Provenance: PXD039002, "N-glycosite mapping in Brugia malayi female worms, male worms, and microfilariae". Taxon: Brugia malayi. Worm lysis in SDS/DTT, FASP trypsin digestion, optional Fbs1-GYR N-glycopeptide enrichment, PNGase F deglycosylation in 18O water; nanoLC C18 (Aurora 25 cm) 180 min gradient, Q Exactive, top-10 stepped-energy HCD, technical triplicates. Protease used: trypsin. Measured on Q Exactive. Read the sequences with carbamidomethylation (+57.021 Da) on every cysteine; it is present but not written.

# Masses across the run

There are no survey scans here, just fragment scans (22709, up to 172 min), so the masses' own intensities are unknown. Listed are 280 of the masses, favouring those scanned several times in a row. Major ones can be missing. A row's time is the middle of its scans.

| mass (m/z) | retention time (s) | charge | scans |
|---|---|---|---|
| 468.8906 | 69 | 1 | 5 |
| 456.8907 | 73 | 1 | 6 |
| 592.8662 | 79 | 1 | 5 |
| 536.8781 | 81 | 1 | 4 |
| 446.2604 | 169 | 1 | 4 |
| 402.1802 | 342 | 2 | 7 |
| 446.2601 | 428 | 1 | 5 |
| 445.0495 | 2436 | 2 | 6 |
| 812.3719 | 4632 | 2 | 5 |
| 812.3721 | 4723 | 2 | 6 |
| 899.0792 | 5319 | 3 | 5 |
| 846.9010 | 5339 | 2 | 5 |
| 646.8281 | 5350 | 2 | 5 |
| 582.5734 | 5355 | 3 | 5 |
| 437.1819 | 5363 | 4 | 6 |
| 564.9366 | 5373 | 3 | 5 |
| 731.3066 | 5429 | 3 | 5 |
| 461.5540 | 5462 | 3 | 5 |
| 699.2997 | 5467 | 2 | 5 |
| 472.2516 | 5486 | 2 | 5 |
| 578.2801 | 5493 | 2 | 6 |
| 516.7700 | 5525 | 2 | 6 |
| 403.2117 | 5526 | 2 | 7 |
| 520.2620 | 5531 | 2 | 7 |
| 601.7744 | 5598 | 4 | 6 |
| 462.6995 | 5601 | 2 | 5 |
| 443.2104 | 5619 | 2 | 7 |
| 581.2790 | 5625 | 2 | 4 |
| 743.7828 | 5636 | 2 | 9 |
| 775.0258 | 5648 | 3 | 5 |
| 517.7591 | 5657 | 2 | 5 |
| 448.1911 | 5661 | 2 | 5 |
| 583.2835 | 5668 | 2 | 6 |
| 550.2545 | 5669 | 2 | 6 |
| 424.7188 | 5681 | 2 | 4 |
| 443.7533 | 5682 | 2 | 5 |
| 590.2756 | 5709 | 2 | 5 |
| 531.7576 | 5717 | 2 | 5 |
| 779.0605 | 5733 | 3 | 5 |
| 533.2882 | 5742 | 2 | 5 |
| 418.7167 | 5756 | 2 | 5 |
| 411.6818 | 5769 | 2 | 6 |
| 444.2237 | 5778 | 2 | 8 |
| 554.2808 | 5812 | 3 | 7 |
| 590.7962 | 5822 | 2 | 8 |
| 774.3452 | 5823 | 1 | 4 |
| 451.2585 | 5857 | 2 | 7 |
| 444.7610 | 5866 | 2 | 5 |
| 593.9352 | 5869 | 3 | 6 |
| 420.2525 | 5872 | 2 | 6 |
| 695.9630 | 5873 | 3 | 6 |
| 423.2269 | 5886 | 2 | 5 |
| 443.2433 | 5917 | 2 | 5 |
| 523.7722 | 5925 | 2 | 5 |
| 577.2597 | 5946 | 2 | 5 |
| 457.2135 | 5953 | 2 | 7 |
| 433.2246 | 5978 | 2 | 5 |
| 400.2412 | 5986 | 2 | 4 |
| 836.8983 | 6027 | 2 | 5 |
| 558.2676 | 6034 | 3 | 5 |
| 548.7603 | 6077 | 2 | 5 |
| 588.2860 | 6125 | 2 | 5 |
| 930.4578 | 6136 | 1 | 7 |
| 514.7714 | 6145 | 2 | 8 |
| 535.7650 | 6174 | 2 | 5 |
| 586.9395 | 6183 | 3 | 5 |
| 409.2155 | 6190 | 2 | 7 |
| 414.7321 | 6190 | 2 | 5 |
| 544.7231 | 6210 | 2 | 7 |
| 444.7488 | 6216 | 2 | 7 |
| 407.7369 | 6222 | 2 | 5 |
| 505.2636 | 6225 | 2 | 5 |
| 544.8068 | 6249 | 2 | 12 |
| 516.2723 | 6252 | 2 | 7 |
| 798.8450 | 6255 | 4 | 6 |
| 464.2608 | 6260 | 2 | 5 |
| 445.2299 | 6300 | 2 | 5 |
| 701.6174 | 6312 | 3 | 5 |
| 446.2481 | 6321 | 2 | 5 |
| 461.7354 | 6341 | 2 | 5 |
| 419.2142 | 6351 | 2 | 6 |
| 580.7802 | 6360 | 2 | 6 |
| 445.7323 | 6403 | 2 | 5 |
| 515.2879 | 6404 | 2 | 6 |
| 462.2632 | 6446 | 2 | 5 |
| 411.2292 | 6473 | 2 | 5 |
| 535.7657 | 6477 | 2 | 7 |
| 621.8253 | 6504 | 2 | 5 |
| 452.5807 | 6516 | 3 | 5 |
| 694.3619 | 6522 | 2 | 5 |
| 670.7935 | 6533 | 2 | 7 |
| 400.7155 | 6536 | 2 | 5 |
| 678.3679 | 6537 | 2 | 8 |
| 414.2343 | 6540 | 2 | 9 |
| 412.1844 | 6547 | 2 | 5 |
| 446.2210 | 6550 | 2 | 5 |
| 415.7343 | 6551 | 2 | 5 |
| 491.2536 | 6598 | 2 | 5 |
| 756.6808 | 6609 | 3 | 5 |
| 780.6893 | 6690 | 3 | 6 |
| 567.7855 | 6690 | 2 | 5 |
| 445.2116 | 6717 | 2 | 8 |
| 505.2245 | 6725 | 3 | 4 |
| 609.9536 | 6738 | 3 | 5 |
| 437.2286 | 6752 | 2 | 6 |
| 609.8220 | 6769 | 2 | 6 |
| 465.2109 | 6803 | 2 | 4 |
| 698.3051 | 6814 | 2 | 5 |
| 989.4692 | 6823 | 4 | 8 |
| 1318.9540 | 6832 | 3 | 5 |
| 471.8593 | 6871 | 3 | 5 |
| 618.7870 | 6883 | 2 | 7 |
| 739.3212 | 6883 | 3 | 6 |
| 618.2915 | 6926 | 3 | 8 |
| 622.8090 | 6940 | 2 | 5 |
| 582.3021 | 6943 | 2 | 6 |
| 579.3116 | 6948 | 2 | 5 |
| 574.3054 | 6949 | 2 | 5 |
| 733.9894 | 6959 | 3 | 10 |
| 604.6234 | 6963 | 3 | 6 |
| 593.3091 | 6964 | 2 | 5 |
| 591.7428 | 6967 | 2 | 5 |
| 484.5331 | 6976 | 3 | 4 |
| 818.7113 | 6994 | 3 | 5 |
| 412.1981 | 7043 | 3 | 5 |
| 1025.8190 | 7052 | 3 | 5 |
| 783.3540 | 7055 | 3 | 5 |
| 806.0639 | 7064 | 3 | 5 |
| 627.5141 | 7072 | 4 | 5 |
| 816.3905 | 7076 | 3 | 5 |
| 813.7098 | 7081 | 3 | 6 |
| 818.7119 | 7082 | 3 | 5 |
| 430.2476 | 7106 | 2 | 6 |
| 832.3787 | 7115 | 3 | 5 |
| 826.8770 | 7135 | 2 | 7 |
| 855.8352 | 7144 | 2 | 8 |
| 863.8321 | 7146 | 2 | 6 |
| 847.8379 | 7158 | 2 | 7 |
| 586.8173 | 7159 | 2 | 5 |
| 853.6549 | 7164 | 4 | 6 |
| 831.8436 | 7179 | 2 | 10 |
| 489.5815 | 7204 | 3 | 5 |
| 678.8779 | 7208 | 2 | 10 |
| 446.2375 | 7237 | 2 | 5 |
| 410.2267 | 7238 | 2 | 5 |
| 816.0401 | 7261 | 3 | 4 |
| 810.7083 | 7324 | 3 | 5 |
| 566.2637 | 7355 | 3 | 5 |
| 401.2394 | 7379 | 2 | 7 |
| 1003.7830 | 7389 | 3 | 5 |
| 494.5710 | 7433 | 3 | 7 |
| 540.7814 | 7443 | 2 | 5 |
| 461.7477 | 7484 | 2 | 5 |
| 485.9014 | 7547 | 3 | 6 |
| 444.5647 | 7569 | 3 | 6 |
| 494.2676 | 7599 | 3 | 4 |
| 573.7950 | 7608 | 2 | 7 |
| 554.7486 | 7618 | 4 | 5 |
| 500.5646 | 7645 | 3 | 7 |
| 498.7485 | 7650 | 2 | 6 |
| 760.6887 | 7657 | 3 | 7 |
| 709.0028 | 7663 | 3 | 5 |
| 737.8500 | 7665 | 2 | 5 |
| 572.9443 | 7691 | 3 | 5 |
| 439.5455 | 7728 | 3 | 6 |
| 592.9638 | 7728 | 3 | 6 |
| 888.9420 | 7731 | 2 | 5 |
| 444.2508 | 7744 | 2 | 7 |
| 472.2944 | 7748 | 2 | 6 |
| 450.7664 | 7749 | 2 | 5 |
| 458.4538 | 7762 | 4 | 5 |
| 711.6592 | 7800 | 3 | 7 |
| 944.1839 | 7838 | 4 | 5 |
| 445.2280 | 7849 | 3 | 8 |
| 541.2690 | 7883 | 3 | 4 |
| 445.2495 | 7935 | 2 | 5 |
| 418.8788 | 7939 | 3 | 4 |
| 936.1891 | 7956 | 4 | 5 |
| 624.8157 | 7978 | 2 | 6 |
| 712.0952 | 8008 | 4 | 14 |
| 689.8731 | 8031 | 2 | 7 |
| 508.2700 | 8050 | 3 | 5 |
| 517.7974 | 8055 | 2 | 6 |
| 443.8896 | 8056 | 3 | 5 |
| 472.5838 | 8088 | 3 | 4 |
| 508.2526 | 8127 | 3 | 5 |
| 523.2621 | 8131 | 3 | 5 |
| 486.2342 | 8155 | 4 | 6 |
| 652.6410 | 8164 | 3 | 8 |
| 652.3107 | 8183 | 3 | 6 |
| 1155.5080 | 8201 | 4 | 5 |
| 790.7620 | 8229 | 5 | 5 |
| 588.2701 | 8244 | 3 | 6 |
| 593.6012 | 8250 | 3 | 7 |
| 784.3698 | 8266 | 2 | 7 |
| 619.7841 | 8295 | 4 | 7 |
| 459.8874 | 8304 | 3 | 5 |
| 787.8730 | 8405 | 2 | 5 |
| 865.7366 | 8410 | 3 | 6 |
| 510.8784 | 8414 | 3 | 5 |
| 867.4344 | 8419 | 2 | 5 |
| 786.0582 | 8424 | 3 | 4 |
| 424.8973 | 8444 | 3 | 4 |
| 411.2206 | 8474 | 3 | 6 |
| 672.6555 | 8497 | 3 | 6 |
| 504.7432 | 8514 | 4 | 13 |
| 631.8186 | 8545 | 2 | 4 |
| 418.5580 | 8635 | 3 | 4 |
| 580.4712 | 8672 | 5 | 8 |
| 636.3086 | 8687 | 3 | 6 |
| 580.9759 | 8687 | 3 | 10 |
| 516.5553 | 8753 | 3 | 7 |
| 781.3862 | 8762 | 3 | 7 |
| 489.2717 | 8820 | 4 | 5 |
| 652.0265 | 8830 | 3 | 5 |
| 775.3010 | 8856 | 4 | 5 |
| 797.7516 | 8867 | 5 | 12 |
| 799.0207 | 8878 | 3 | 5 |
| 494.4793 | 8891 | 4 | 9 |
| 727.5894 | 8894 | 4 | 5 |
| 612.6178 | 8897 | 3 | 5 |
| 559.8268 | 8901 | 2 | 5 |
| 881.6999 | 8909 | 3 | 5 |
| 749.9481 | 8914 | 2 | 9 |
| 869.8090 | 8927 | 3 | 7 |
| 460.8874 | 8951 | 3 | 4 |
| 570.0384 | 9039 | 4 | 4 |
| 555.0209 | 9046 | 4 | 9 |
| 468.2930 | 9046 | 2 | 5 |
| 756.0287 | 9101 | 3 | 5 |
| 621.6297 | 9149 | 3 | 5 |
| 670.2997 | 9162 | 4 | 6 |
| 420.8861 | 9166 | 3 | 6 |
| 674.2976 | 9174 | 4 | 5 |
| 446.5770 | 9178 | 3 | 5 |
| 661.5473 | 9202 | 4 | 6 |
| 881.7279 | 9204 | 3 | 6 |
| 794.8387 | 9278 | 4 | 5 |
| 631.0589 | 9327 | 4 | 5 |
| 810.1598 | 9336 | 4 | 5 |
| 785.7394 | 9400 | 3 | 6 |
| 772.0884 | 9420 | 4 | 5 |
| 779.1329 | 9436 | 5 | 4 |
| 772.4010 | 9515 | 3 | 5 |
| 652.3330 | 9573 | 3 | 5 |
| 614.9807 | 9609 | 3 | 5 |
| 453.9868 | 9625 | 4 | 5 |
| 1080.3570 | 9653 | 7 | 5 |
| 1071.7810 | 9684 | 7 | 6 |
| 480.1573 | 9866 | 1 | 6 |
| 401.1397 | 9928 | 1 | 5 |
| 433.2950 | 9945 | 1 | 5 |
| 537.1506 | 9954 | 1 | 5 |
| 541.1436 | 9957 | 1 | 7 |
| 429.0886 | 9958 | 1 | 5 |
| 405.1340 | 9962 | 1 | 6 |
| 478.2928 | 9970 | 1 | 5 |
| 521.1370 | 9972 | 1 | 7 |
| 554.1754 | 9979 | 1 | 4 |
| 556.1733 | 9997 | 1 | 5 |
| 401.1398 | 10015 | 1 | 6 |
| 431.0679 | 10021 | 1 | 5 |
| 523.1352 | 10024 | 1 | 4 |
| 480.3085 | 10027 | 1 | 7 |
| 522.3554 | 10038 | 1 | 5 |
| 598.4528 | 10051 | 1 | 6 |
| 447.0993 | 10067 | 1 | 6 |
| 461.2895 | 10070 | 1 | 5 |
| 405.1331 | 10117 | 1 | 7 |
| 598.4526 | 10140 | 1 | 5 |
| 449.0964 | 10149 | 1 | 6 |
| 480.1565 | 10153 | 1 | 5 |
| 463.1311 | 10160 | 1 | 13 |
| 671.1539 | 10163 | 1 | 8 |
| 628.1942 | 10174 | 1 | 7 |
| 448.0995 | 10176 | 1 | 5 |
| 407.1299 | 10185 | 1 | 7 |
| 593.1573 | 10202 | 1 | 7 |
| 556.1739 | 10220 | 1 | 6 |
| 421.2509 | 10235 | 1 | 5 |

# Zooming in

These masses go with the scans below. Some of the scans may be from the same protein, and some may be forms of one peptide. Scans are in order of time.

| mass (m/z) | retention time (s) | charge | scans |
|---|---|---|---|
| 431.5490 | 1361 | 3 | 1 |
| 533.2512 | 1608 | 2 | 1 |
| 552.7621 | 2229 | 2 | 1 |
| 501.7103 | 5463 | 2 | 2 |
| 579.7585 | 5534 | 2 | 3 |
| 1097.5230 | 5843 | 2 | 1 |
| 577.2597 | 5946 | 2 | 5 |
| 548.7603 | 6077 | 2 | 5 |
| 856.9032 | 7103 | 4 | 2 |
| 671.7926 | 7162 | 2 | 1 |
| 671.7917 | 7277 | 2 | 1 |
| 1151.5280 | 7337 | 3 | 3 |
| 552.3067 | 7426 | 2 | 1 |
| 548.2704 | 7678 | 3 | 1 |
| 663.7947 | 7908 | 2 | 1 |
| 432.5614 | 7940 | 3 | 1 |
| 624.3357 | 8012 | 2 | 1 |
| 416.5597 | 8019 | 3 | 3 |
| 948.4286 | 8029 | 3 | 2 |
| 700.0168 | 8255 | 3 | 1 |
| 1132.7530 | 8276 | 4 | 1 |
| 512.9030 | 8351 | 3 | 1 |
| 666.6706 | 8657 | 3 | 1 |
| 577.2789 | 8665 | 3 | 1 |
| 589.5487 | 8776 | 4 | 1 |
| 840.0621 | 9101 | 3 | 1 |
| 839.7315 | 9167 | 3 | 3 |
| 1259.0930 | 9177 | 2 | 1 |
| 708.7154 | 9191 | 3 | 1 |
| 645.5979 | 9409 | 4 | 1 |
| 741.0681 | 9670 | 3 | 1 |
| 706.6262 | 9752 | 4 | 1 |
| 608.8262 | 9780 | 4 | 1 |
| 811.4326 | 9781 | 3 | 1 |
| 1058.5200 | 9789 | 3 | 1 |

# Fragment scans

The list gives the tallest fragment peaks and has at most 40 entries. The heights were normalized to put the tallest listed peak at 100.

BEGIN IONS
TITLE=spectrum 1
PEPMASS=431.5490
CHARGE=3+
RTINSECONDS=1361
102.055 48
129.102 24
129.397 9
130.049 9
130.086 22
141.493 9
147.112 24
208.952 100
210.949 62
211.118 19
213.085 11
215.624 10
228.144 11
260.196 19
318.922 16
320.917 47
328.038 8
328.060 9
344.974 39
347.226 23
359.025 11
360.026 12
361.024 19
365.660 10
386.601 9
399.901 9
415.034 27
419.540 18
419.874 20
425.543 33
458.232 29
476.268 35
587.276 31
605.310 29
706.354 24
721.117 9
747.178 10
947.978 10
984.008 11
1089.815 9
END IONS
ID: ARETETEESLK
How sure: 0.99
Matched peaks: {"y1": 147.11, "y2": 260.20, "y3": 347.23, "y4": 476.27, "y5": 605.31, "y6": 706.35, "b2": 228.14, "b4": 458.23, "b5": 587.28, "y1-H2O": 129.10, "y1-NH3": 130.09, "b2-NH3": 211.12, "prec-H2O(3+)": 425.54, "immonium E": 102.06}

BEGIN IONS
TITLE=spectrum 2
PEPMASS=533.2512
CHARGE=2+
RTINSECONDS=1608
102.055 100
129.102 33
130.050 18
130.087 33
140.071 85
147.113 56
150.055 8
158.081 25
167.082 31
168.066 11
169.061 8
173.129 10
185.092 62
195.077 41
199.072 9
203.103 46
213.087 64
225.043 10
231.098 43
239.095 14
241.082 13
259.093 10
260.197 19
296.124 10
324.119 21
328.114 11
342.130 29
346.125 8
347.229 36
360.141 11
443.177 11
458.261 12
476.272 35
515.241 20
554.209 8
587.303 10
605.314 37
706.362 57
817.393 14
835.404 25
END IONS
Against scan 1, this peptide measures about 227.14 Da lighter. The peaks in common include that scan's y1, y2, y3, y4, y5 and y6. Moved by the same mass: scan 1's b4 to 231.10 (b2 here), b5 to 360.14 (b3 here).
ID: ETETEESLK
How sure: 0.99
Matched peaks: {"y1": 147.11, "y2": 260.20, "y3": 347.23, "y4": 476.27, "y5": 605.31, "y6": 706.36, "y7": 835.40, "b2": 231.10, "b3": 360.14, "y1-H2O": 129.10, "y1-NH3": 130.09, "y4-H2O": 458.26, "y5-H2O": 587.30, "y7-H2O": 817.39, "b2-H2O": 213.09, "b3-H2O": 342.13, "b4-H2O": 443.18, "a1": 102.06, "a2": 203.10, "EE-H2O internal": 241.08, "EE internal": 259.09, "EES-H2O internal": 328.11, "EES internal": 346.13}

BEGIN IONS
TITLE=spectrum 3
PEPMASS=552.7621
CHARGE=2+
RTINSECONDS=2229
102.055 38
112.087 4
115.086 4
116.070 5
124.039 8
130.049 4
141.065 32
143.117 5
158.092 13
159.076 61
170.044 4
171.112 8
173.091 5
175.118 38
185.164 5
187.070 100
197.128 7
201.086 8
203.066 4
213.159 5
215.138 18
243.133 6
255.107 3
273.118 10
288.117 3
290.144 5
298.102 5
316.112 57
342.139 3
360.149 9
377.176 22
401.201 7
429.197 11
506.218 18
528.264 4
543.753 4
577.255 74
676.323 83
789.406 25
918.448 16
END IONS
ID: GEEIVAESDR
How sure: 0.99
Matched peaks: {"y1": 175.12, "y2": 290.14, "y3": 377.18, "y4": 506.22, "y5": 577.26, "y6": 676.32, "y7": 789.41, "y8": 918.45, "b2": 187.07, "b3": 316.11, "b4": 429.20, "b5": 528.26, "y1-NH3": 158.09, "y2-NH3": 273.12, "y3-NH3": 360.15, "b3-H2O": 298.10, "a2": 159.08, "a3": 288.12, "a4": 401.20, "prec-H2O(2+)": 543.75, "VA-CO internal": 143.12, "VA internal": 171.11, "AE-CO internal": 173.09, "IV-CO internal": 185.16, "AE internal": 201.09, "SD internal": 203.07, "IV internal": 213.16, "EI-CO internal": 215.14, "EI internal": 243.13, "immonium E": 102.06, "immonium R-NH3": 112.09}

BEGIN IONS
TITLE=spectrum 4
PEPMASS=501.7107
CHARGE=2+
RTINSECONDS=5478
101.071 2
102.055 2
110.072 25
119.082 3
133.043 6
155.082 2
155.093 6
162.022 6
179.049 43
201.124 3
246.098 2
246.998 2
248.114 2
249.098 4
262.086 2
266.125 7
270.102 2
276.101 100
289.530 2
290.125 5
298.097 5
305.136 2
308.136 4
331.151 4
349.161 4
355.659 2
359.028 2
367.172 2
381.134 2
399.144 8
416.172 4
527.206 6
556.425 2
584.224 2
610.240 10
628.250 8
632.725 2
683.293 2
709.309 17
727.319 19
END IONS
ID: M[+15.9949]GAECGPHK
How sure: 0.25
Matched peaks: {"y6": 727.32, "b3": 276.10, "y6-H2O": 709.31, "GP internal": 155.08, "immonium E": 102.06, "immonium H": 110.07, "immonium C(cam)": 133.04}

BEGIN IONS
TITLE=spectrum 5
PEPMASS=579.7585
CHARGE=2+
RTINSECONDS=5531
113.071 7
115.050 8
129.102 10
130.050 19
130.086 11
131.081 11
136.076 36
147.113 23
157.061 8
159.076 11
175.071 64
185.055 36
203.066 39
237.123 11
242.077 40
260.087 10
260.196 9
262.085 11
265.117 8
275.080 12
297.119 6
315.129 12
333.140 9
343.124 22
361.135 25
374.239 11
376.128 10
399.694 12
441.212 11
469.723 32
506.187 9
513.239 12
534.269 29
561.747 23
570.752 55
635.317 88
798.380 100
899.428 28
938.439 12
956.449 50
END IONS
ID: DSGTYTCNIK
How sure: 0.99
Matched peaks: {"y1": 147.11, "y2": 260.20, "y3": 374.24, "y4": 534.27, "y5": 635.32, "y6": 798.38, "y6(2+)": 399.69, "y7": 899.43, "y8": 956.45, "b2": 203.07, "b3": 260.09, "b4": 361.14, "y1-H2O": 129.10, "y1-NH3": 130.09, "y7-H2O(2+)": 441.21, "y8-H2O": 938.44, "y8-H2O(2+)": 469.72, "y9-H2O(2+)": 513.24, "b2-H2O": 185.06, "b3-H2O": 242.08, "b4-H2O": 343.12, "b5-H2O": 506.19, "a2": 175.07, "a4": 333.14, "prec-H2O(2+)": 570.75, "GT-CO internal": 131.08, "GT internal": 159.08, "TY-CO internal": 237.12, "TC internal": 262.09, "TY internal": 265.12, "CN internal": 275.08, "TCN internal": 376.13, "immonium Y": 136.08}

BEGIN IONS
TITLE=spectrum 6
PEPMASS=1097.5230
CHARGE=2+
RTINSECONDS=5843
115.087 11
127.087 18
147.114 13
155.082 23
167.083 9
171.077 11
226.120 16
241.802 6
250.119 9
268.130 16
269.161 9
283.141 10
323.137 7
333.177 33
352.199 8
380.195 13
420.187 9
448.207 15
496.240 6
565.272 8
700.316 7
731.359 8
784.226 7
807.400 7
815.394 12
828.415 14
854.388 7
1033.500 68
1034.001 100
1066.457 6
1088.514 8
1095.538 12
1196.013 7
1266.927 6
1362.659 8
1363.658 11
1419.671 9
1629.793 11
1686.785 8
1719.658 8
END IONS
ID: none found

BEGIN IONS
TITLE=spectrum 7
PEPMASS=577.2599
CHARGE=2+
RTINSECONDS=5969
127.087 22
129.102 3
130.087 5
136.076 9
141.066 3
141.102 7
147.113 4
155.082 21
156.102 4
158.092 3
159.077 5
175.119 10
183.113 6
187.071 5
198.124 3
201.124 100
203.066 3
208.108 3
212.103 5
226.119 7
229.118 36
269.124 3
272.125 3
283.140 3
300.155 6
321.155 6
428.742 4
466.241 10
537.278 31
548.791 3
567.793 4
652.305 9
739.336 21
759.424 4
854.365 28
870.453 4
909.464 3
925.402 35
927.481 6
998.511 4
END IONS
ID: DLADSDAGAYR
How sure: 0.99
Matched peaks: {"y1": 175.12, "y4": 466.24, "y5": 537.28, "y6": 652.31, "y7": 739.34, "y8": 854.37, "y9": 925.40, "b2": 229.12, "b3": 300.16, "y1-NH3": 158.09, "y2-NH3": 321.16, "a2": 201.12, "AD-CO internal": 159.08, "AD internal": 187.07, "DS internal": 203.07, "immonium Y": 136.08}

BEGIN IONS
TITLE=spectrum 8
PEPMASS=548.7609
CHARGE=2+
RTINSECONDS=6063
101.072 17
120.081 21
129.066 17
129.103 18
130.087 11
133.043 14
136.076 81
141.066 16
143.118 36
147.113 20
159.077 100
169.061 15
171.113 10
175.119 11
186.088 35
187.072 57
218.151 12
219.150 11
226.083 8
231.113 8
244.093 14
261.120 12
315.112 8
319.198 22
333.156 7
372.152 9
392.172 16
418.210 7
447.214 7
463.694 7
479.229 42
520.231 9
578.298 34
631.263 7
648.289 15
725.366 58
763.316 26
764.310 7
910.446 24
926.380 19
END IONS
ID: DAGQFVCTAK
How sure: 0.99
Matched peaks: {"y1": 147.11, "y2": 218.15, "y3": 319.20, "y4": 479.23, "y5": 578.30, "y6": 725.37, "y8": 910.45, "b2": 187.07, "b3": 244.09, "b4": 372.15, "y1-H2O": 129.10, "y1-NH3": 130.09, "y7-H2O(2+)": 418.21, "y8-NH3(2+)": 447.21, "b2-H2O": 169.06, "b3-H2O": 226.08, "a2": 159.08, "AG internal": 129.07, "GQ internal": 186.09, "GQF internal": 333.16, "immonium Q": 101.07, "immonium F": 120.08, "immonium C(cam)": 133.04}
Apparently also in the isolation window: GLYDQQGCR (2+), giving b2 171.11, y1 175.12, y3 392.17, y4 520.23, y5 648.29, y6 763.32, y7 926.38

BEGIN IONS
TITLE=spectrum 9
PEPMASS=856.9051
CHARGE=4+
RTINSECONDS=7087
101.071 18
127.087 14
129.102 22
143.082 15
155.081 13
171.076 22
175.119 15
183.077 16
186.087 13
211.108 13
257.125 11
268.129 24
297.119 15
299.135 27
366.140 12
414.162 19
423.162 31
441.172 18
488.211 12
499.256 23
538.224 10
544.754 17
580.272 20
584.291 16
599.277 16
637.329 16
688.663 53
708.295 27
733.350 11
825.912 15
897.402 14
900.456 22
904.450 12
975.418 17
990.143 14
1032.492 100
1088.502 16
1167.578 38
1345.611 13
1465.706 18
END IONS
ID: no peptide assigned

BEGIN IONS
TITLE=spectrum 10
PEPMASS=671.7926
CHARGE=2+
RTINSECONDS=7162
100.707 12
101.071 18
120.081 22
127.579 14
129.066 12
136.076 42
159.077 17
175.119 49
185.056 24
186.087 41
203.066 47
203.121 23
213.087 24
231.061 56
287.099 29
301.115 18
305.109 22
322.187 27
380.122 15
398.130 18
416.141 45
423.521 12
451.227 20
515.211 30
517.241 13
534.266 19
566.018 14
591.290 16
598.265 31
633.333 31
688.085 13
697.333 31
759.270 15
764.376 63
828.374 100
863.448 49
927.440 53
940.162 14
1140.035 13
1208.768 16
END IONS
ID: DDGQVMVM[+15.9949]EFR
How sure: 0.99
Matched peaks: {"y1": 175.12, "y2": 322.19, "y3": 451.23, "y4": 598.27, "y5": 697.33, "y6": 828.37, "y7": 927.44, "b2": 231.06, "b4": 416.14, "b5": 515.21, "y4-CH4SO": 534.27, "y5-CH4SO": 633.33, "y6-CH4SO": 764.38, "y7-CH4SO": 863.45, "b4-H2O": 398.13, "a2": 203.07, "GQ internal": 186.09, "DGQ internal": 301.12, "immonium Q": 101.07, "immonium F": 120.08}

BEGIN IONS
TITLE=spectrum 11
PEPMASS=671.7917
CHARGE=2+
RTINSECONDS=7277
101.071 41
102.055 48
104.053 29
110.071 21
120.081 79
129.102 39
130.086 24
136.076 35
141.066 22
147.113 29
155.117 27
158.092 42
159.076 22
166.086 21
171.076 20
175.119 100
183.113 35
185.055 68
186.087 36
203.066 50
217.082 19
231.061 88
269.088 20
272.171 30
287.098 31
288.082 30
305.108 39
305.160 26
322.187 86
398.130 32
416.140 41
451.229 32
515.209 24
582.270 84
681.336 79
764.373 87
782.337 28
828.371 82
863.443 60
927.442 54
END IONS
The same precursor as scan 10, but 2 min later. A modification may sit on another residue here, which would move the fragments between the two sites. Shared peaks include scan 10's b2, b4, b5, y1, y2, y3, y6 and y7.
ID: DDGQVM[+15.9949]VMEFR
How sure: 0.99
Matched peaks: {"y1": 175.12, "y2": 322.19, "y3": 451.23, "y4": 582.27, "y5": 681.34, "y6": 828.37, "y7": 927.44, "b2": 231.06, "b3": 288.08, "b4": 416.14, "b5": 515.21, "y1-NH3": 158.09, "y2-NH3": 305.16, "y6-CH4SO": 764.37, "y7-CH4SO": 863.44, "b4-H2O": 398.13, "a2": 203.07, "GQ internal": 186.09, "immonium Q": 101.07, "immonium E": 102.06, "immonium M": 104.05, "immonium F": 120.08}

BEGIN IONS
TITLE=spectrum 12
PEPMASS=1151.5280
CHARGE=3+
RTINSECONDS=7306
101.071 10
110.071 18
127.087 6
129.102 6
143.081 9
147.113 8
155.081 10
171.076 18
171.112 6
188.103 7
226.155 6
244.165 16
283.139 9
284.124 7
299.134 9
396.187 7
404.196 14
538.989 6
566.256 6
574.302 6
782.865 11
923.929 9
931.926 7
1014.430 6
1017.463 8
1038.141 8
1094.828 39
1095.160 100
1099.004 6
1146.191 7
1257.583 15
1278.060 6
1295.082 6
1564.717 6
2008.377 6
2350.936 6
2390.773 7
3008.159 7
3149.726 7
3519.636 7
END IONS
ID: no confident match

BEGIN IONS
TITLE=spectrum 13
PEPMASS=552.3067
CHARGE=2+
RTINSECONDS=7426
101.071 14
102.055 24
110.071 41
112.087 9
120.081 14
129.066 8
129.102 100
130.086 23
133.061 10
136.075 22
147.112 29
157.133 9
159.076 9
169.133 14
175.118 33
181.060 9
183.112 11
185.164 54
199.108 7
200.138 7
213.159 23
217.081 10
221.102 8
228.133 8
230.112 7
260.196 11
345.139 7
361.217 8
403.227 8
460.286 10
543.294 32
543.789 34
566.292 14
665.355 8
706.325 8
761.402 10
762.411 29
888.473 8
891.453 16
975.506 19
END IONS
ID: IVEPVYIDR
How sure: 0.95
Matched peaks: {"y1": 175.12, "y3": 403.23, "y4": 566.29, "y5": 665.36, "y6": 762.41, "y7": 891.45, "b2": 213.16, "a2": 185.16, "prec-H2O(2+)": 543.29, "prec-NH3(2+)": 543.79, "immonium E": 102.06, "immonium R-NH3": 112.09, "immonium Y": 136.08}

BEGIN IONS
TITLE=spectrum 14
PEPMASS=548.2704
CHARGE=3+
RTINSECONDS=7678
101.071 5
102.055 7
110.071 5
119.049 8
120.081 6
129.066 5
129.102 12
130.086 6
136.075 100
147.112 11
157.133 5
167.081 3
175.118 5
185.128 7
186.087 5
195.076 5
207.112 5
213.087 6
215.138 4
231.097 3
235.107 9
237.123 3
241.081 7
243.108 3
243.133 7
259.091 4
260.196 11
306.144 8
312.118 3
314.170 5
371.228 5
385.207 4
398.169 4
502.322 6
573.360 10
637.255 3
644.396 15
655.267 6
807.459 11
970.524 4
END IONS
ID: EEANQTYYAALEIK
How sure: 0.99
Matched peaks: {"y1": 147.11, "y2": 260.20, "y4": 502.32, "y5": 573.36, "y6": 644.40, "y7": 807.46, "y8": 970.52, "b2": 259.09, "y1-H2O": 129.10, "y1-NH3": 130.09, "y3-H2O": 371.23, "b2-H2O": 241.08, "b3-H2O": 312.12, "b6-H2O": 655.27, "a1": 102.06, "a2": 231.10, "AL-CO internal": 157.13, "AL internal": 185.13, "AN internal": 186.09, "YA-CO internal": 207.11, "LE-CO internal": 215.14, "YA internal": 235.11, "NQ internal": 243.11, "LE internal": 243.13, "YAA internal": 306.14, "ALE internal": 314.17, "AALE internal": 385.21, "YYA internal": 398.17, "immonium Q": 101.07, "immonium Y": 136.08}

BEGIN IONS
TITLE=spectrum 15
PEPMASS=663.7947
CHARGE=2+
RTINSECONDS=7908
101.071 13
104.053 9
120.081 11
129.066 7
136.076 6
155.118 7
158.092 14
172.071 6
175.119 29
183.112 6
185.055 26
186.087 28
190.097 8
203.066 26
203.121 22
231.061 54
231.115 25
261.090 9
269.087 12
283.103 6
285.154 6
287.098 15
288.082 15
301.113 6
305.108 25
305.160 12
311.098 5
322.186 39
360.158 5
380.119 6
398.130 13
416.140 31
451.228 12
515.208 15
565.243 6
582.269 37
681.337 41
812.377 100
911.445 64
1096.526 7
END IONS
Compared with scan 11, this peptide measures about 15.99 Da lighter. Recurring here: that scan's b3, b4, b5, y1, y2, y3, y4 and y5. Shifted by that mass: scan 11's y6 to 812.38, y7 to 911.45.
ID: DDGQVMVMEFR
How sure: 0.99
Matched peaks: {"y1": 175.12, "y2": 322.19, "y3": 451.23, "y4": 582.27, "y5": 681.34, "y6": 812.38, "y7": 911.45, "y9": 1096.53, "b2": 231.06, "b3": 288.08, "b4": 416.14, "b5": 515.21, "y1-NH3": 158.09, "y2-NH3": 305.16, "y4-NH3": 565.24, "b4-H2O": 398.13, "a2": 203.07, "GQ internal": 186.09, "VM-CO internal": 203.12, "VM internal": 231.12, "ME internal": 261.09, "GQV internal": 285.15, "DGQ internal": 301.11, "VME internal": 360.16, "immonium Q": 101.07, "immonium M": 104.05, "immonium F": 120.08}

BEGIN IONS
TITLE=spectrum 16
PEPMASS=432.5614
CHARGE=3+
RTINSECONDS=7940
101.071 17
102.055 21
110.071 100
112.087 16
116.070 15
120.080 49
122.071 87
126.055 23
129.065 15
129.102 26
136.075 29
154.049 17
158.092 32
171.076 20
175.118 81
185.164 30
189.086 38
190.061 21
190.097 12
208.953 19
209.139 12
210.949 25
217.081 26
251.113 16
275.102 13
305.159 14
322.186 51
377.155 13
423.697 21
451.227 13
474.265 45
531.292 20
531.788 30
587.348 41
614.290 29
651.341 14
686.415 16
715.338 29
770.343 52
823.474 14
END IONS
ID: SEQQHVIAIDR
How sure: 0.99
Matched peaks: {"y1": 175.12, "y4": 474.27, "y5": 587.35, "y6": 686.42, "y7": 823.47, "b2": 217.08, "y1-NH3": 158.09, "y9-H2O(2+)": 531.29, "y9-NH3(2+)": 531.79, "a2": 189.09, "immonium Q": 101.07, "immonium E": 102.06, "immonium H": 110.07, "immonium R-NH3": 112.09}

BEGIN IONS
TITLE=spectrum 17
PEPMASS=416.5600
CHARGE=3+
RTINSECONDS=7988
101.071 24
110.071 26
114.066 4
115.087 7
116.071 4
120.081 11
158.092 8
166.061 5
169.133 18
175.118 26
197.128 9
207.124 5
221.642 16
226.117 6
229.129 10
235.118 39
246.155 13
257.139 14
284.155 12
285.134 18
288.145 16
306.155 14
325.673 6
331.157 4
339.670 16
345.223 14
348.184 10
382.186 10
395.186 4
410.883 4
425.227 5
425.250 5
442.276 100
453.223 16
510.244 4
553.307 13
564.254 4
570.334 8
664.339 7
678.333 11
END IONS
ID: APHFPQQPVAR
How sure: 0.99
Matched peaks: {"y1": 175.12, "y2": 246.16, "y3": 345.22, "y4": 442.28, "y4(2+)": 221.64, "y5": 570.33, "b3": 306.16, "b4": 453.22, "b6": 678.33, "b6(2+)": 339.67, "y1-NH3": 158.09, "y2-NH3": 229.13, "y4-NH3": 425.25, "y5-NH3": 553.31, "b3-H2O": 288.15, "b6-NH3(2+)": 331.16, "b7-NH3(2+)": 395.19, "a4": 425.23, "prec-NH3(3+)": 410.88, "PV-CO internal": 169.13, "PV internal": 197.13, "PH-CO internal": 207.12, "PQ internal": 226.12, "PH internal": 235.12, "HF-CO internal": 257.14, "HF internal": 285.13, "PHF internal": 382.19, "HFPQ internal": 510.24, "immonium Q": 101.07, "immonium H": 110.07, "immonium F": 120.08}

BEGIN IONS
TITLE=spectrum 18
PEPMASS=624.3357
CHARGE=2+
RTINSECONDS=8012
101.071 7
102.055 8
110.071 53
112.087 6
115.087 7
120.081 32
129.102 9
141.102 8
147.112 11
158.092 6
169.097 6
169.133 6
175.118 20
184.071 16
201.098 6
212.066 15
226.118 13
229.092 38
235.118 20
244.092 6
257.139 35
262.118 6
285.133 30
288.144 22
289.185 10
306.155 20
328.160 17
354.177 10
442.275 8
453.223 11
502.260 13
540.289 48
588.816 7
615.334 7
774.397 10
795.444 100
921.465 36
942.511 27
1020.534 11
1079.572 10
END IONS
Same neutral mass as scan 17, at another charge and at about the same time. Recurring here: scan 17's b3, b4, y1 and y4.
ID: APHFPQQPVAR
How sure: 0.99
Matched peaks: {"y1": 175.12, "y4": 442.28, "y7": 795.44, "y8": 942.51, "y9": 1079.57, "y9(2+)": 540.29, "y10(2+)": 588.82, "b2": 169.10, "b3": 306.16, "b4": 453.22, "y1-NH3": 158.09, "b3-H2O": 288.14, "a2": 141.10, "prec-H2O(2+)": 615.33, "PQ internal": 226.12, "PH internal": 235.12, "HF-CO internal": 257.14, "HF internal": 285.13, "PQQ internal": 354.18, "immonium Q": 101.07, "immonium H": 110.07, "immonium R-NH3": 112.09, "immonium F": 120.08}
Apparently also in the isolation window: NNVFNELEAAK (2+), giving y1 147.11, b2 229.09, y3 289.19, b3 328.16, y7 774.40, y8 921.47, y9 1020.53

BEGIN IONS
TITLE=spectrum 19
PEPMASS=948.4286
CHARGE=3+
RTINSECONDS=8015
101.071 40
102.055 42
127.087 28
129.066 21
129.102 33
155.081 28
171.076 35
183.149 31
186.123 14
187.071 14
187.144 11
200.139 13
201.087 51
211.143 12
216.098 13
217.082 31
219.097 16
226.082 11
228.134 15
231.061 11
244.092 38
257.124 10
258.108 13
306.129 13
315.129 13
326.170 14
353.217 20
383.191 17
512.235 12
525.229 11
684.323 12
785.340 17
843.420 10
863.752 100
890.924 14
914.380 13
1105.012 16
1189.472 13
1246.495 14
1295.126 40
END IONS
ID: NEAGEANVELTLNIEGPLDEGADDASEA
How sure: 0.90
Matched peaks: {"y2": 219.10, "y3": 306.13, "y12": 1189.47, "y13": 1246.50, "b2": 244.09, "b3": 315.13, "b8": 785.34, "b9": 914.38, "y2-H2O": 201.09, "b2-H2O": 226.08, "a2": 216.10, "EAG internal": 258.11, "PLD internal": 326.17, "GPLD internal": 383.19, "PLDEG internal": 512.24, "immonium E": 102.06}

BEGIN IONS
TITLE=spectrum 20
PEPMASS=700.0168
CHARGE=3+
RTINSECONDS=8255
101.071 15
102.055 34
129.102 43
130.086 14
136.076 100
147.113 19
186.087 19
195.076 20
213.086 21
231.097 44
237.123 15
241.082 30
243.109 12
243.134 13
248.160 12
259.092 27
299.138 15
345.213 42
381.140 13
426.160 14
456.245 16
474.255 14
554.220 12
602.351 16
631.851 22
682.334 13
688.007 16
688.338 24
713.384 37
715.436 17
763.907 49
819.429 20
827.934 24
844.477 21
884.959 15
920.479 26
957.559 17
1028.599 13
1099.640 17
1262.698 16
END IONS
Compared with scan 14, this peptide measures about 455.24 Da heavier. Shared peaks include scan 14's b2 and y1. Shifted by that mass: that scan's y2 to 715.44 (y6 here), y4 to 957.56 (y8 here), y5 to 1028.60 (y9 here), y6 to 1099.64 (y10 here), y7 to 1262.70 (y11 here).
ID: EEANQTYYAALEIKEPTK
How sure: 0.99
Matched peaks: {"y1": 147.11, "y2": 248.16, "y3": 345.21, "y4": 474.26, "y5": 602.35, "y6": 715.44, "y7": 844.48, "y8": 957.56, "y9": 1028.60, "y10": 1099.64, "y11": 1262.70, "y11(2+)": 631.85, "y12(2+)": 713.38, "y13(2+)": 763.91, "y14(2+)": 827.93, "y15(2+)": 884.96, "y16(2+)": 920.48, "b2": 259.09, "y1-H2O": 129.10, "y1-NH3": 130.09, "y4-H2O": 456.25, "y14-NH3(2+)": 819.43, "b2-H2O": 241.08, "b4-H2O": 426.16, "b5-H2O": 554.22, "a1": 102.06, "a2": 231.10, "AN internal": 186.09, "NQ internal": 243.11, "LE internal": 243.13, "immonium Q": 101.07, "immonium Y": 136.08}

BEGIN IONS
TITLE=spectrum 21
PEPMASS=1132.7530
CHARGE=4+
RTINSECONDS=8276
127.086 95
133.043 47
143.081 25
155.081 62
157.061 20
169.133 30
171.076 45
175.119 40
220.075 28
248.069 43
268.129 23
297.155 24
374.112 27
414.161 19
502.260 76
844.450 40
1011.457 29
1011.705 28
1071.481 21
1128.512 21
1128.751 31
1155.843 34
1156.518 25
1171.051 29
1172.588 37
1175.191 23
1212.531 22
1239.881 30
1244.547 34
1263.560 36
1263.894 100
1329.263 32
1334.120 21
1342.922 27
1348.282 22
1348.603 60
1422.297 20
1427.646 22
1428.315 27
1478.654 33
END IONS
ID: unassigned

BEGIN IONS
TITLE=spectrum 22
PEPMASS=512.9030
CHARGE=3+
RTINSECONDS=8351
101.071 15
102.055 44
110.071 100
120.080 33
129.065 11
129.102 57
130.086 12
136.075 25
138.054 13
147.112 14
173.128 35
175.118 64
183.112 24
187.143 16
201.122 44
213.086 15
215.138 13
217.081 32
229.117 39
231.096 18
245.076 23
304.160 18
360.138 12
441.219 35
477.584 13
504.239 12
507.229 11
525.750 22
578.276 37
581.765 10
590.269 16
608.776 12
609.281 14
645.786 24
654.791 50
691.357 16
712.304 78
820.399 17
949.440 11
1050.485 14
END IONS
ID: LDEETEELHHER
How sure: 0.99
Matched peaks: {"y1": 175.12, "y2": 304.16, "y3": 441.22, "y4": 578.28, "y5": 691.36, "y6": 820.40, "y7": 949.44, "y8": 1050.49, "y8(2+)": 525.75, "y9(2+)": 590.27, "y10(2+)": 654.79, "y11(2+)": 712.30, "b2": 229.12, "y10-H2O(2+)": 645.79, "a2": 201.12, "prec-NH3(3+)": 507.23, "ET-H2O internal": 213.09, "DE-CO internal": 217.08, "ET internal": 231.10, "DE internal": 245.08, "EET internal": 360.14, "immonium E": 102.06, "immonium H": 110.07}

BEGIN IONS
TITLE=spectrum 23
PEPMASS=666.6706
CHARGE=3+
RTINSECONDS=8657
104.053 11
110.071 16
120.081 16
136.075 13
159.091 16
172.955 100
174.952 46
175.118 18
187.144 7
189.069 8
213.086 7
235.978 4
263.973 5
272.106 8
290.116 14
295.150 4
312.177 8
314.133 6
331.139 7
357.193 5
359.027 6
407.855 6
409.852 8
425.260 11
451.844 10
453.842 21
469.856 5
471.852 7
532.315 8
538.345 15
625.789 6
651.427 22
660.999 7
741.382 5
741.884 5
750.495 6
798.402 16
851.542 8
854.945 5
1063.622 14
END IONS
ID: MGTINSDTDPDTVIILHR
How sure: 0.99
Matched peaks: {"y1": 175.12, "y2": 312.18, "y3": 425.26, "y4": 538.35, "y5": 651.43, "y6": 750.50, "y7": 851.54, "y9": 1063.62, "y9(2+)": 532.32, "y13(2+)": 741.38, "y14(2+)": 798.40, "y15(2+)": 854.95, "b2": 189.07, "b3": 290.12, "y2-NH3": 295.15, "b3-H2O": 272.11, "prec-NH3(3+)": 661.00, "DP internal": 213.09, "TDP internal": 314.13, "immonium M": 104.05, "immonium H": 110.07, "y13(2+) 13C": 741.88}

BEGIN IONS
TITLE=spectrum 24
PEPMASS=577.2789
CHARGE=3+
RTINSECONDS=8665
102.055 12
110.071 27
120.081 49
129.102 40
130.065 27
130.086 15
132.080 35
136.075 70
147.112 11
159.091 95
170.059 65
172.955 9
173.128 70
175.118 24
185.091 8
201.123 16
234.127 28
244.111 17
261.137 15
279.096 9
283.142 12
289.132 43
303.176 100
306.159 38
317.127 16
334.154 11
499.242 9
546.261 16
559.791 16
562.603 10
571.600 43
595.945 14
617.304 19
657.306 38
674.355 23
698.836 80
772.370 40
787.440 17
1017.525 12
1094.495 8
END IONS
ID: WFYDTTELKQDQR
How sure: 0.99
Matched peaks: {"y1": 175.12, "y2": 303.18, "y4": 546.26, "y5": 674.36, "y6": 787.44, "y8": 1017.53, "y9(2+)": 559.79, "y10(2+)": 617.30, "y11(2+)": 698.84, "y12(2+)": 772.37, "b2": 334.15, "a2": 306.16, "prec-NH3(3+)": 571.60, "YD internal": 279.10, "immonium E": 102.06, "immonium F": 120.08, "immonium Y": 136.08, "immonium W": 159.09}

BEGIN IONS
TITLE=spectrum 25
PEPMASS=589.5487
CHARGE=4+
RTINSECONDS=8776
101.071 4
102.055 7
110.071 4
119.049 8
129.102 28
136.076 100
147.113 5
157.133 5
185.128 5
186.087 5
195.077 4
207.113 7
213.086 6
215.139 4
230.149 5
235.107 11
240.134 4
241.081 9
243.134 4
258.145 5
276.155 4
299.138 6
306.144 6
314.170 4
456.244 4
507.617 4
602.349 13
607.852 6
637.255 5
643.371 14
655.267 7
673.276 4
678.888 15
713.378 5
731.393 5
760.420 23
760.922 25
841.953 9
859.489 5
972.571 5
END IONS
Against scan 20, the neutral mass is about 257.14 Da heavier. Recurring here: scan 20's y1. Moved by the same mass, divided by the ion's charge: scan 20's y3 to 602.35 (y5 here), y4 to 731.39 (y6 here), y5 to 859.49 (y7 here), y6 to 972.57 (y8 here), y11(2+) to 760.42 (y13(2+) here).
ID: EEANQTYYAALEIKEPTKEK
How sure: 0.99
Matched peaks: {"y1": 147.11, "y2": 276.16, "y5": 602.35, "y6": 731.39, "y7": 859.49, "y8": 972.57, "y10(2+)": 607.85, "y11(2+)": 643.37, "y12(2+)": 678.89, "y13(2+)": 760.42, "y14(2+)": 841.95, "b6": 673.28, "y1-H2O": 129.10, "y2-H2O": 258.15, "y6-H2O": 713.38, "b2-H2O": 241.08, "b6-H2O": 655.27, "a1": 102.06, "AL-CO internal": 157.13, "AL internal": 185.13, "AN internal": 186.09, "YA-CO internal": 207.11, "LE-CO internal": 215.14, "TK internal": 230.15, "YA internal": 235.11, "LE internal": 243.13, "YAA internal": 306.14, "ALE internal": 314.17, "KEPT internal": 456.24, "immonium Q": 101.07, "immonium Y": 136.08, "y13(2+) 13C": 760.92}

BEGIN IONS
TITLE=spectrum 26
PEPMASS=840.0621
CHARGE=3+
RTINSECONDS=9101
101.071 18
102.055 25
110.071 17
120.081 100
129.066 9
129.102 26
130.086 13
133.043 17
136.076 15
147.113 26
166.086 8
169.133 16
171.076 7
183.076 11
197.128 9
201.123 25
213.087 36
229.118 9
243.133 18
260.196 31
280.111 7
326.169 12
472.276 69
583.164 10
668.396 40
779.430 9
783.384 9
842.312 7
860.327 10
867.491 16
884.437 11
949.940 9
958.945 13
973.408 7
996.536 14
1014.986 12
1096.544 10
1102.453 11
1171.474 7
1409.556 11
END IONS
ID: QN[+0.9840]DDGSLELECFLEAQPVPDIK
How sure: 0.80
Matched peaks: {"y1": 147.11, "y2": 260.20, "y4": 472.28, "y6": 668.40, "y8": 867.49, "y9": 996.54, "b8": 860.33, "b9": 973.41, "b10": 1102.45, "b12": 1409.56, "y1-H2O": 129.10, "y1-NH3": 130.09, "y7-NH3": 779.43, "b8-H2O": 842.31, "a1": 101.07, "PV-CO internal": 169.13, "PV internal": 197.13, "SL internal": 201.12, "PD internal": 213.09, "DI internal": 229.12, "LE internal": 243.13, "PDI internal": 326.17, "immonium E": 102.06, "immonium F": 120.08, "immonium C(cam)": 133.04}

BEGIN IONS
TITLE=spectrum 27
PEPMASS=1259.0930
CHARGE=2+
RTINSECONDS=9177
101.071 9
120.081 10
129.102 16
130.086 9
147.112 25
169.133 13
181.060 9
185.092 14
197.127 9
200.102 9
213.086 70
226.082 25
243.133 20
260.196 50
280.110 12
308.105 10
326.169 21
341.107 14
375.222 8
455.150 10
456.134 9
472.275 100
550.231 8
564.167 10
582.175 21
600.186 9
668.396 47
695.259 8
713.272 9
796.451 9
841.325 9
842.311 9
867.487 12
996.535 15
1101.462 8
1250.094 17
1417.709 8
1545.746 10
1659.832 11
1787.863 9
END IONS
ID: QNDDGSLELECFLEAQPVPDIK
How sure: 0.99
Matched peaks: {"y1": 147.11, "y2": 260.20, "y3": 375.22, "y4": 472.28, "y6": 668.40, "y7": 796.45, "y8": 867.49, "y9": 996.54, "y13": 1545.75, "y15": 1787.86, "b10": 1101.46, "y1-H2O": 129.10, "y1-NH3": 130.09, "b2-NH3": 226.08, "b3-NH3": 341.11, "b4-H2O": 455.15, "b4-NH3": 456.13, "b6-NH3": 600.19, "b7-NH3": 713.27, "b8-H2O": 841.33, "b8-NH3": 842.31, "a1": 101.07, "prec-H2O(2+)": 1250.09, "PV-CO internal": 169.13, "PD-CO internal": 185.09, "PV internal": 197.13, "AQ internal": 200.10, "PD internal": 213.09, "LE internal": 243.13, "CF-CO internal": 280.11, "CF internal": 308.11, "PDI internal": 326.17, "LECF internal": 550.23, "immonium F": 120.08}

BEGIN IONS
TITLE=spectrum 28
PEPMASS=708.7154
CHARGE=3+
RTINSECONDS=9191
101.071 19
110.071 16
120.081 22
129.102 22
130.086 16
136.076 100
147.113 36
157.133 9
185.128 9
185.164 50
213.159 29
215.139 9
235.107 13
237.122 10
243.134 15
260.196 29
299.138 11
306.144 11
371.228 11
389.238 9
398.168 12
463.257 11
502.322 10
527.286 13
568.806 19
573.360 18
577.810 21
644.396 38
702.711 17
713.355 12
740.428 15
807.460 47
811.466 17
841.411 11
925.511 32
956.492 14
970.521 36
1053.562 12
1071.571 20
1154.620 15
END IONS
Compared with scan 14, this peptide measures about 481.34 Da heavier. Shared peaks include scan 14's y1, y2, y4, y5, y6, y7 and y8. Moved by the same mass: that scan's b2 to 740.43 (b6 here).
ID: IVLREEANQTYYAALEIK
How sure: 0.99
Matched peaks: {"y1": 147.11, "y2": 260.20, "y3": 389.24, "y4": 502.32, "y5": 573.36, "y6": 644.40, "y7": 807.46, "y8": 970.52, "y9": 1071.57, "y16(2+)": 956.49, "b2": 213.16, "b6": 740.43, "b7": 811.47, "b8": 925.51, "b8(2+)": 463.26, "b9": 1053.56, "b9(2+)": 527.29, "b10": 1154.62, "b10(2+)": 577.81, "y1-H2O": 129.10, "y1-NH3": 130.09, "y3-H2O": 371.23, "b10-H2O(2+)": 568.81, "a2": 185.16, "prec-H2O(3+)": 702.71, "AL-CO internal": 157.13, "AL internal": 185.13, "LE-CO internal": 215.14, "YA internal": 235.11, "LE internal": 243.13, "YAA internal": 306.14, "YYA internal": 398.17, "immonium Q": 101.07, "immonium Y": 136.08}

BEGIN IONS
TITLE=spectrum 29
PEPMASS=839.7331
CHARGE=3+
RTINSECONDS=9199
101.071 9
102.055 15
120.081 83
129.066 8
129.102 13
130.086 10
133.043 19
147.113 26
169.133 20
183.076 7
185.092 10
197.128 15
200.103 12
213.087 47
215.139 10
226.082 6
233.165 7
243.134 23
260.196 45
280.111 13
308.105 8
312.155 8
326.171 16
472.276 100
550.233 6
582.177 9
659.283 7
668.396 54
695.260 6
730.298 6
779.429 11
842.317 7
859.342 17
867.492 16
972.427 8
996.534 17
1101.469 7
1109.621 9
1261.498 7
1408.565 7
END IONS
The same neutral mass as scan 27, in a different charge state and at about the same time. Recurring here: that scan's b10, y1, y2, y4, y6, y8 and y9.
ID: QNDDGSLELECFLEAQPVPDIK
How sure: 0.99
Matched peaks: {"y1": 147.11, "y2": 260.20, "y4": 472.28, "y6": 668.40, "y8": 867.49, "y9": 996.53, "y10": 1109.62, "b7": 730.30, "b8": 859.34, "b9": 972.43, "b10": 1101.47, "b11": 1261.50, "b12": 1408.57, "y1-H2O": 129.10, "y1-NH3": 130.09, "y7-NH3": 779.43, "b2-NH3": 226.08, "b8-NH3": 842.32, "a1": 101.07, "PV-CO internal": 169.13, "PD-CO internal": 185.09, "PV internal": 197.13, "AQ internal": 200.10, "PD internal": 213.09, "LE-CO internal": 215.14, "LE internal": 243.13, "CF-CO internal": 280.11, "CF internal": 308.11, "VPD internal": 312.16, "PDI internal": 326.17, "LECF internal": 550.23, "immonium E": 102.06, "immonium F": 120.08, "immonium C(cam)": 133.04}

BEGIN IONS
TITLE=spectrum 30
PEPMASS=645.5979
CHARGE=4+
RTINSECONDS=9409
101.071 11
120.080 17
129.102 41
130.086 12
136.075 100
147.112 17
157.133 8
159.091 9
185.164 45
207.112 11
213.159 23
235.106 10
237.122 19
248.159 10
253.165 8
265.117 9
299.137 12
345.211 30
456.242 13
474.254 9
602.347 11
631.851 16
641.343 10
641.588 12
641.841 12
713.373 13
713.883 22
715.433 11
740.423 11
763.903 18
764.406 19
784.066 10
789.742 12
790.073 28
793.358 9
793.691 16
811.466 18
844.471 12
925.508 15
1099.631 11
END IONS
Against scan 28, this peptide measures about 455.24 Da heavier. Shared peaks include scan 28's b2, b6, b7, b8 and y1. Shifted by that mass: scan 28's y2 to 715.43 (y6 here), y3 to 844.47 (y7 here), y6 to 1099.63 (y10 here).
ID: IVLREEANQTYYAALEIKEPTK
How sure: 0.99
Matched peaks: {"y1": 147.11, "y2": 248.16, "y3": 345.21, "y4": 474.25, "y5": 602.35, "y6": 715.43, "y7": 844.47, "y10": 1099.63, "y11(2+)": 631.85, "y12(2+)": 713.37, "y13(2+)": 763.90, "y20(3+)": 789.74, "b2": 213.16, "b6": 740.42, "b7": 811.47, "b8": 925.51, "y1-H2O": 129.10, "y1-NH3": 130.09, "y4-H2O": 456.24, "a2": 185.16, "prec-NH3(4+)": 641.34, "YA-CO internal": 207.11, "YA internal": 235.11, "TY-CO internal": 237.12, "TY internal": 265.12, "immonium Q": 101.07, "immonium Y": 136.08, "prec-NH3(4+) 13C": 641.59, "prec-NH3(4+) 13C2": 641.84, "y13(2+) 13C": 764.41, "y20(3+) 13C": 790.07}

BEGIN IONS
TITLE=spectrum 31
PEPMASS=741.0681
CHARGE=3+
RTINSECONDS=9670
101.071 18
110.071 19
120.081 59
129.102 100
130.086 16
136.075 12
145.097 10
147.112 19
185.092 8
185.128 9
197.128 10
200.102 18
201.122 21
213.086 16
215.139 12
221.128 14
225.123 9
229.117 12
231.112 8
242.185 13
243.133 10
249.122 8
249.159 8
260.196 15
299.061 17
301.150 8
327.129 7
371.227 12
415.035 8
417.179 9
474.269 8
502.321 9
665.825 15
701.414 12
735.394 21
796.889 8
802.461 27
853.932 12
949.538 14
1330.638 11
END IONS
ID: IKFGLTPDGGANTFTAQLELK
How sure: 0.90
Matched peaks: {"y1": 147.11, "y2": 260.20, "y4": 502.32, "y6": 701.41, "y7": 802.46, "y8": 949.54, "b2": 242.19, "y1-H2O": 129.10, "y1-NH3": 130.09, "y3-H2O": 371.23, "prec-NH3(3+)": 735.39, "TAQ internal": 301.15, "PDGG internal": 327.13, "immonium Q": 101.07, "immonium F": 120.08}

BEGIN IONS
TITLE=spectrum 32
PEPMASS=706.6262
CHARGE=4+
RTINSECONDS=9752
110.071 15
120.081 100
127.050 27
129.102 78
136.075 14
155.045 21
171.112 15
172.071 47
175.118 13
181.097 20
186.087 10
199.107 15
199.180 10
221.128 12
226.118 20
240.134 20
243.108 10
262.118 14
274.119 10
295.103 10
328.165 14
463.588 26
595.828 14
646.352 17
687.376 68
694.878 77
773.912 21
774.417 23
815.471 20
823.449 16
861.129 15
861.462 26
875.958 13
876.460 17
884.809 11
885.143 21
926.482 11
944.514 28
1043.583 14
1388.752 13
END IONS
ID: GNANFNLKLTGFSAPTFVEKPQISSR
How sure: 0.99
Matched peaks: {"y1": 175.12, "y6": 687.38, "y7": 815.47, "y8": 944.51, "y9": 1043.58, "y10(2+)": 595.83, "y11(2+)": 646.35, "y12": 1388.75, "y12(2+)": 694.88, "y12(3+)": 463.59, "y14(2+)": 773.91, "y16(2+)": 875.96, "y17(2+)": 926.48, "y23(3+)": 861.13, "y24(3+)": 884.81, "b2": 172.07, "b3": 243.11, "b2-NH3": 155.05, "PT-CO internal": 171.11, "PT-H2O internal": 181.10, "NA internal": 186.09, "PT internal": 199.11, "PQ internal": 226.12, "NF internal": 262.12, "immonium F": 120.08, "y14(2+) 13C": 774.42, "y23(3+) 13C": 861.46, "y16(2+) 13C": 876.46, "y24(3+) 13C": 885.14}

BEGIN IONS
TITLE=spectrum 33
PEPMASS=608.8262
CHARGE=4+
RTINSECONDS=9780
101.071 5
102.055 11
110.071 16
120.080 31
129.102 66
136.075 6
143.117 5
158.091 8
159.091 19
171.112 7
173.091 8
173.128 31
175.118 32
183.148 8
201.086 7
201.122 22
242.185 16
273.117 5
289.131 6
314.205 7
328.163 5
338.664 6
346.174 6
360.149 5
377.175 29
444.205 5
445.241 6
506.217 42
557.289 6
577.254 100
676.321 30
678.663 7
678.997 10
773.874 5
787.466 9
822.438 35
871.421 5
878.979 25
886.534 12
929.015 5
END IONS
Compared with scan 3, the neutral mass is about 1327.77 Da heavier. Shared peaks include scan 3's y1, y3, y4, y5 and y6.
ID: SILKPTFVWQKGEEIVAESDR
How sure: 0.99
Matched peaks: {"y1": 175.12, "y3": 377.18, "y4": 506.22, "y5": 577.25, "y5(2+)": 289.13, "y6": 676.32, "y6(2+)": 338.66, "y13(2+)": 773.87, "b2": 201.12, "b3": 314.21, "b7": 787.47, "b8": 886.53, "b14(2+)": 822.44, "b15(2+)": 878.98, "y1-NH3": 158.09, "y2-NH3": 273.12, "y3-NH3": 360.15, "a2": 173.13, "VA-CO internal": 143.12, "VA internal": 171.11, "AE-CO internal": 173.09, "AE internal": 201.09, "LK internal": 242.19, "PTF-H2O internal": 328.16, "PTF internal": 346.17, "KGEE internal": 444.21, "PTFV internal": 445.24, "immonium Q": 101.07, "immonium E": 102.06, "immonium F": 120.08, "immonium W": 159.09}

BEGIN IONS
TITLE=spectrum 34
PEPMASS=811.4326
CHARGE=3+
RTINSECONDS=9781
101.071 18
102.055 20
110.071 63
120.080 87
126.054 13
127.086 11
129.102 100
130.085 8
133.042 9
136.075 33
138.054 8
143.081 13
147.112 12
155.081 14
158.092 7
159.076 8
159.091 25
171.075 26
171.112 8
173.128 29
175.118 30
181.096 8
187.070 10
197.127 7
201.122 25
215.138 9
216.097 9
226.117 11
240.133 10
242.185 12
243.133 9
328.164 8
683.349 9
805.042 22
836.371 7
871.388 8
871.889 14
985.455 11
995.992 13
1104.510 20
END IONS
ID: SILKPTFVWQKGEEIVAESDR
How sure: 0.60
Matched peaks: {"y1": 175.12, "y10": 1104.51, "y17(2+)": 995.99, "b2": 201.12, "y1-NH3": 158.09, "a2": 173.13, "immonium Q": 101.07, "immonium E": 102.06, "immonium F": 120.08, "immonium W": 159.09}

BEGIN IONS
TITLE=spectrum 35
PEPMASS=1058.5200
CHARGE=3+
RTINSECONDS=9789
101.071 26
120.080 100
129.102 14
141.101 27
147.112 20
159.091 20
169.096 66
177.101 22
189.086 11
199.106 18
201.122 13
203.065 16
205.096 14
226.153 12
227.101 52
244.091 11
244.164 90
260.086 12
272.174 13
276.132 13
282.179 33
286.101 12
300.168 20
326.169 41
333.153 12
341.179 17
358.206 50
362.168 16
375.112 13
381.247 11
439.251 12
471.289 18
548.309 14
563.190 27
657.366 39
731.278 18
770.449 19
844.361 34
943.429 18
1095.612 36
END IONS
ID: TSDSGDPAIVFDIGFQADQNPEVIWLNPK
How sure: 0.90
Matched peaks: {"y1": 147.11, "y2": 244.16, "y3": 358.21, "y4": 471.29, "y5": 657.37, "y6": 770.45, "y9": 1095.61, "y9(2+)": 548.31, "b2": 189.09, "b6": 563.19, "b8": 731.28, "b9": 844.36, "b10": 943.43, "y1-H2O": 129.10, "y2-H2O": 226.15, "y3-NH3": 341.18, "b3-H2O": 286.10, "PA-CO internal": 141.10, "PA internal": 169.10, "GF-CO internal": 177.10, "PE-CO internal": 199.11, "SD internal": 203.07, "GF internal": 205.10, "PE internal": 227.10, "DQ internal": 244.09, "DSG internal": 260.09, "IW-CO internal": 272.17, "FQ internal": 276.13, "PAI internal": 282.18, "IW internal": 300.17, "PEV internal": 326.17, "GFQ internal": 333.15, "VFD internal": 362.17, "DSGD internal": 375.11, "PAIV internal": 381.25, "PEVI internal": 439.25, "immonium Q": 101.07, "immonium F": 120.08, "immonium W": 159.09}

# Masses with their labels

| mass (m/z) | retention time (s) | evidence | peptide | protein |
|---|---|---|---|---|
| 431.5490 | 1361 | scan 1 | ARETETEESLK | Bma-guk-1 |
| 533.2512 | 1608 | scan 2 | ETETEESLK | Bma-guk-1 |
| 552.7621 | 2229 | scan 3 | GEEIVAESDR | bma-dim-1 |
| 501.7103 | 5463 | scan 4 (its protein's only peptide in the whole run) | M[+15.9949]GAECGPHK (only a guess) | Bma-ada-2, if the peptide is right (rests on one peptide) |
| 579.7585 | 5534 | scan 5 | DSGTYTCNIK | bma-dim-1 |
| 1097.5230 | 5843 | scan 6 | unlabelled | - |
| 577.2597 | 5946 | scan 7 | DLADSDAGAYR | bma-dim-1 |
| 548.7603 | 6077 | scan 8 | DAGQFVCTAK | bma-dim-1 |
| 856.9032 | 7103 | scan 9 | unlabelled | - |
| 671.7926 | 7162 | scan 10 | DDGQVMVM[+15.9949]EFR | bma-dim-1 |
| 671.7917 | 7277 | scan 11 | DDGQVM[+15.9949]VMEFR | bma-dim-1 |
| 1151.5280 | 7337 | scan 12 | unlabelled | - |
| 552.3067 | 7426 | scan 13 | IVEPVYIDR | bma-qars-1 |
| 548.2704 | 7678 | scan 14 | EEANQTYYAALEIK | bma-dim-1 |
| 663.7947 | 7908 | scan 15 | DDGQVMVMEFR | bma-dim-1 |
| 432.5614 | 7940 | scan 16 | SEQQHVIAIDR | bma-qars-1 |
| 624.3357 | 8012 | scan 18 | APHFPQQPVAR | bma-dim-1 |
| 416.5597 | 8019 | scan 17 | APHFPQQPVAR | bma-dim-1 |
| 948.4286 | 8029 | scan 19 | NEAGEANVELTLNIEGPLDEGADDASEA | bma-dim-1 |
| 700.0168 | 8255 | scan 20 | EEANQTYYAALEIKEPTK | bma-dim-1 |
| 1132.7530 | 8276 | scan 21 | unlabelled | - |
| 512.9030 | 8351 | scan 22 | LDEETEELHHER | bma-mbf-1 |
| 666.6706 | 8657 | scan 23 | MGTINSDTDPDTVIILHR | bma-mbf-1 |
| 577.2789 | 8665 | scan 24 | WFYDTTELKQDQR | bma-dim-1 |
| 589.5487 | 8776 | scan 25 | EEANQTYYAALEIKEPTKEK | bma-dim-1 |
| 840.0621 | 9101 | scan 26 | QN[+0.9840]DDGSLELECFLEAQPVPDIK (uncertain) | bma-dim-1, if the peptide is right |
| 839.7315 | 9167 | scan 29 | QNDDGSLELECFLEAQPVPDIK | bma-dim-1 |
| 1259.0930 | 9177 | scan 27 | QNDDGSLELECFLEAQPVPDIK | bma-dim-1 |
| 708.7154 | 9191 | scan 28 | IVLREEANQTYYAALEIK | bma-dim-1 |
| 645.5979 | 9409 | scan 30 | IVLREEANQTYYAALEIKEPTK | bma-dim-1 |
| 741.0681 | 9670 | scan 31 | IKFGLTPDGGANTFTAQLELK | bma-dim-1 |
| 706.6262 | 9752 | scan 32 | GNANFNLKLTGFSAPTFVEKPQISSR | bma-dim-1 |
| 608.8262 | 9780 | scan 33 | SILKPTFVWQKGEEIVAESDR | bma-dim-1 |
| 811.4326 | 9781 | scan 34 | SILKPTFVWQKGEEIVAESDR (uncertain) | bma-dim-1, if the peptide is right |
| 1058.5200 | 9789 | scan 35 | TSDSGDPAIVFDIGFQADQNPEVIWLNPK | bma-dim-1 |

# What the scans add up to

- Scans 1 and 2: 2 peptides of guanylate kinase (Bma-guk-1, A0A7I4KJD2). These scans cover residues 144-154 of its 207 residues.
- Scans 3, 5, 7, 8, 10, 11, 14, 15, 17, 18, 19, 20, 24, 25, 27, 28, 29, 30, 31, 32, 33 and 35: 18 peptides of BMA-DIM-1 (bma-dim-1, A0A0K0J5A2). These scans cover residues 6-51, 72-82, 92-128, 131-151, 154-187, 220-248, 258-278 and 284-321 of its 321 residues. Scans 26 and 34 may belong here too.
- Scans 13 and 16: 2 peptides of Probable glutamine--tRNA ligase (bma-qars-1, A0A0H5SG12). These scans cover residues 612-622 and 735-743 of its 790 residues.
- Scans 22 and 23: 2 peptides of BMA-MBF-1 (bma-mbf-1, A0A0H5SBF1). These scans cover residues 4-21 and 68-79 of its 158 residues.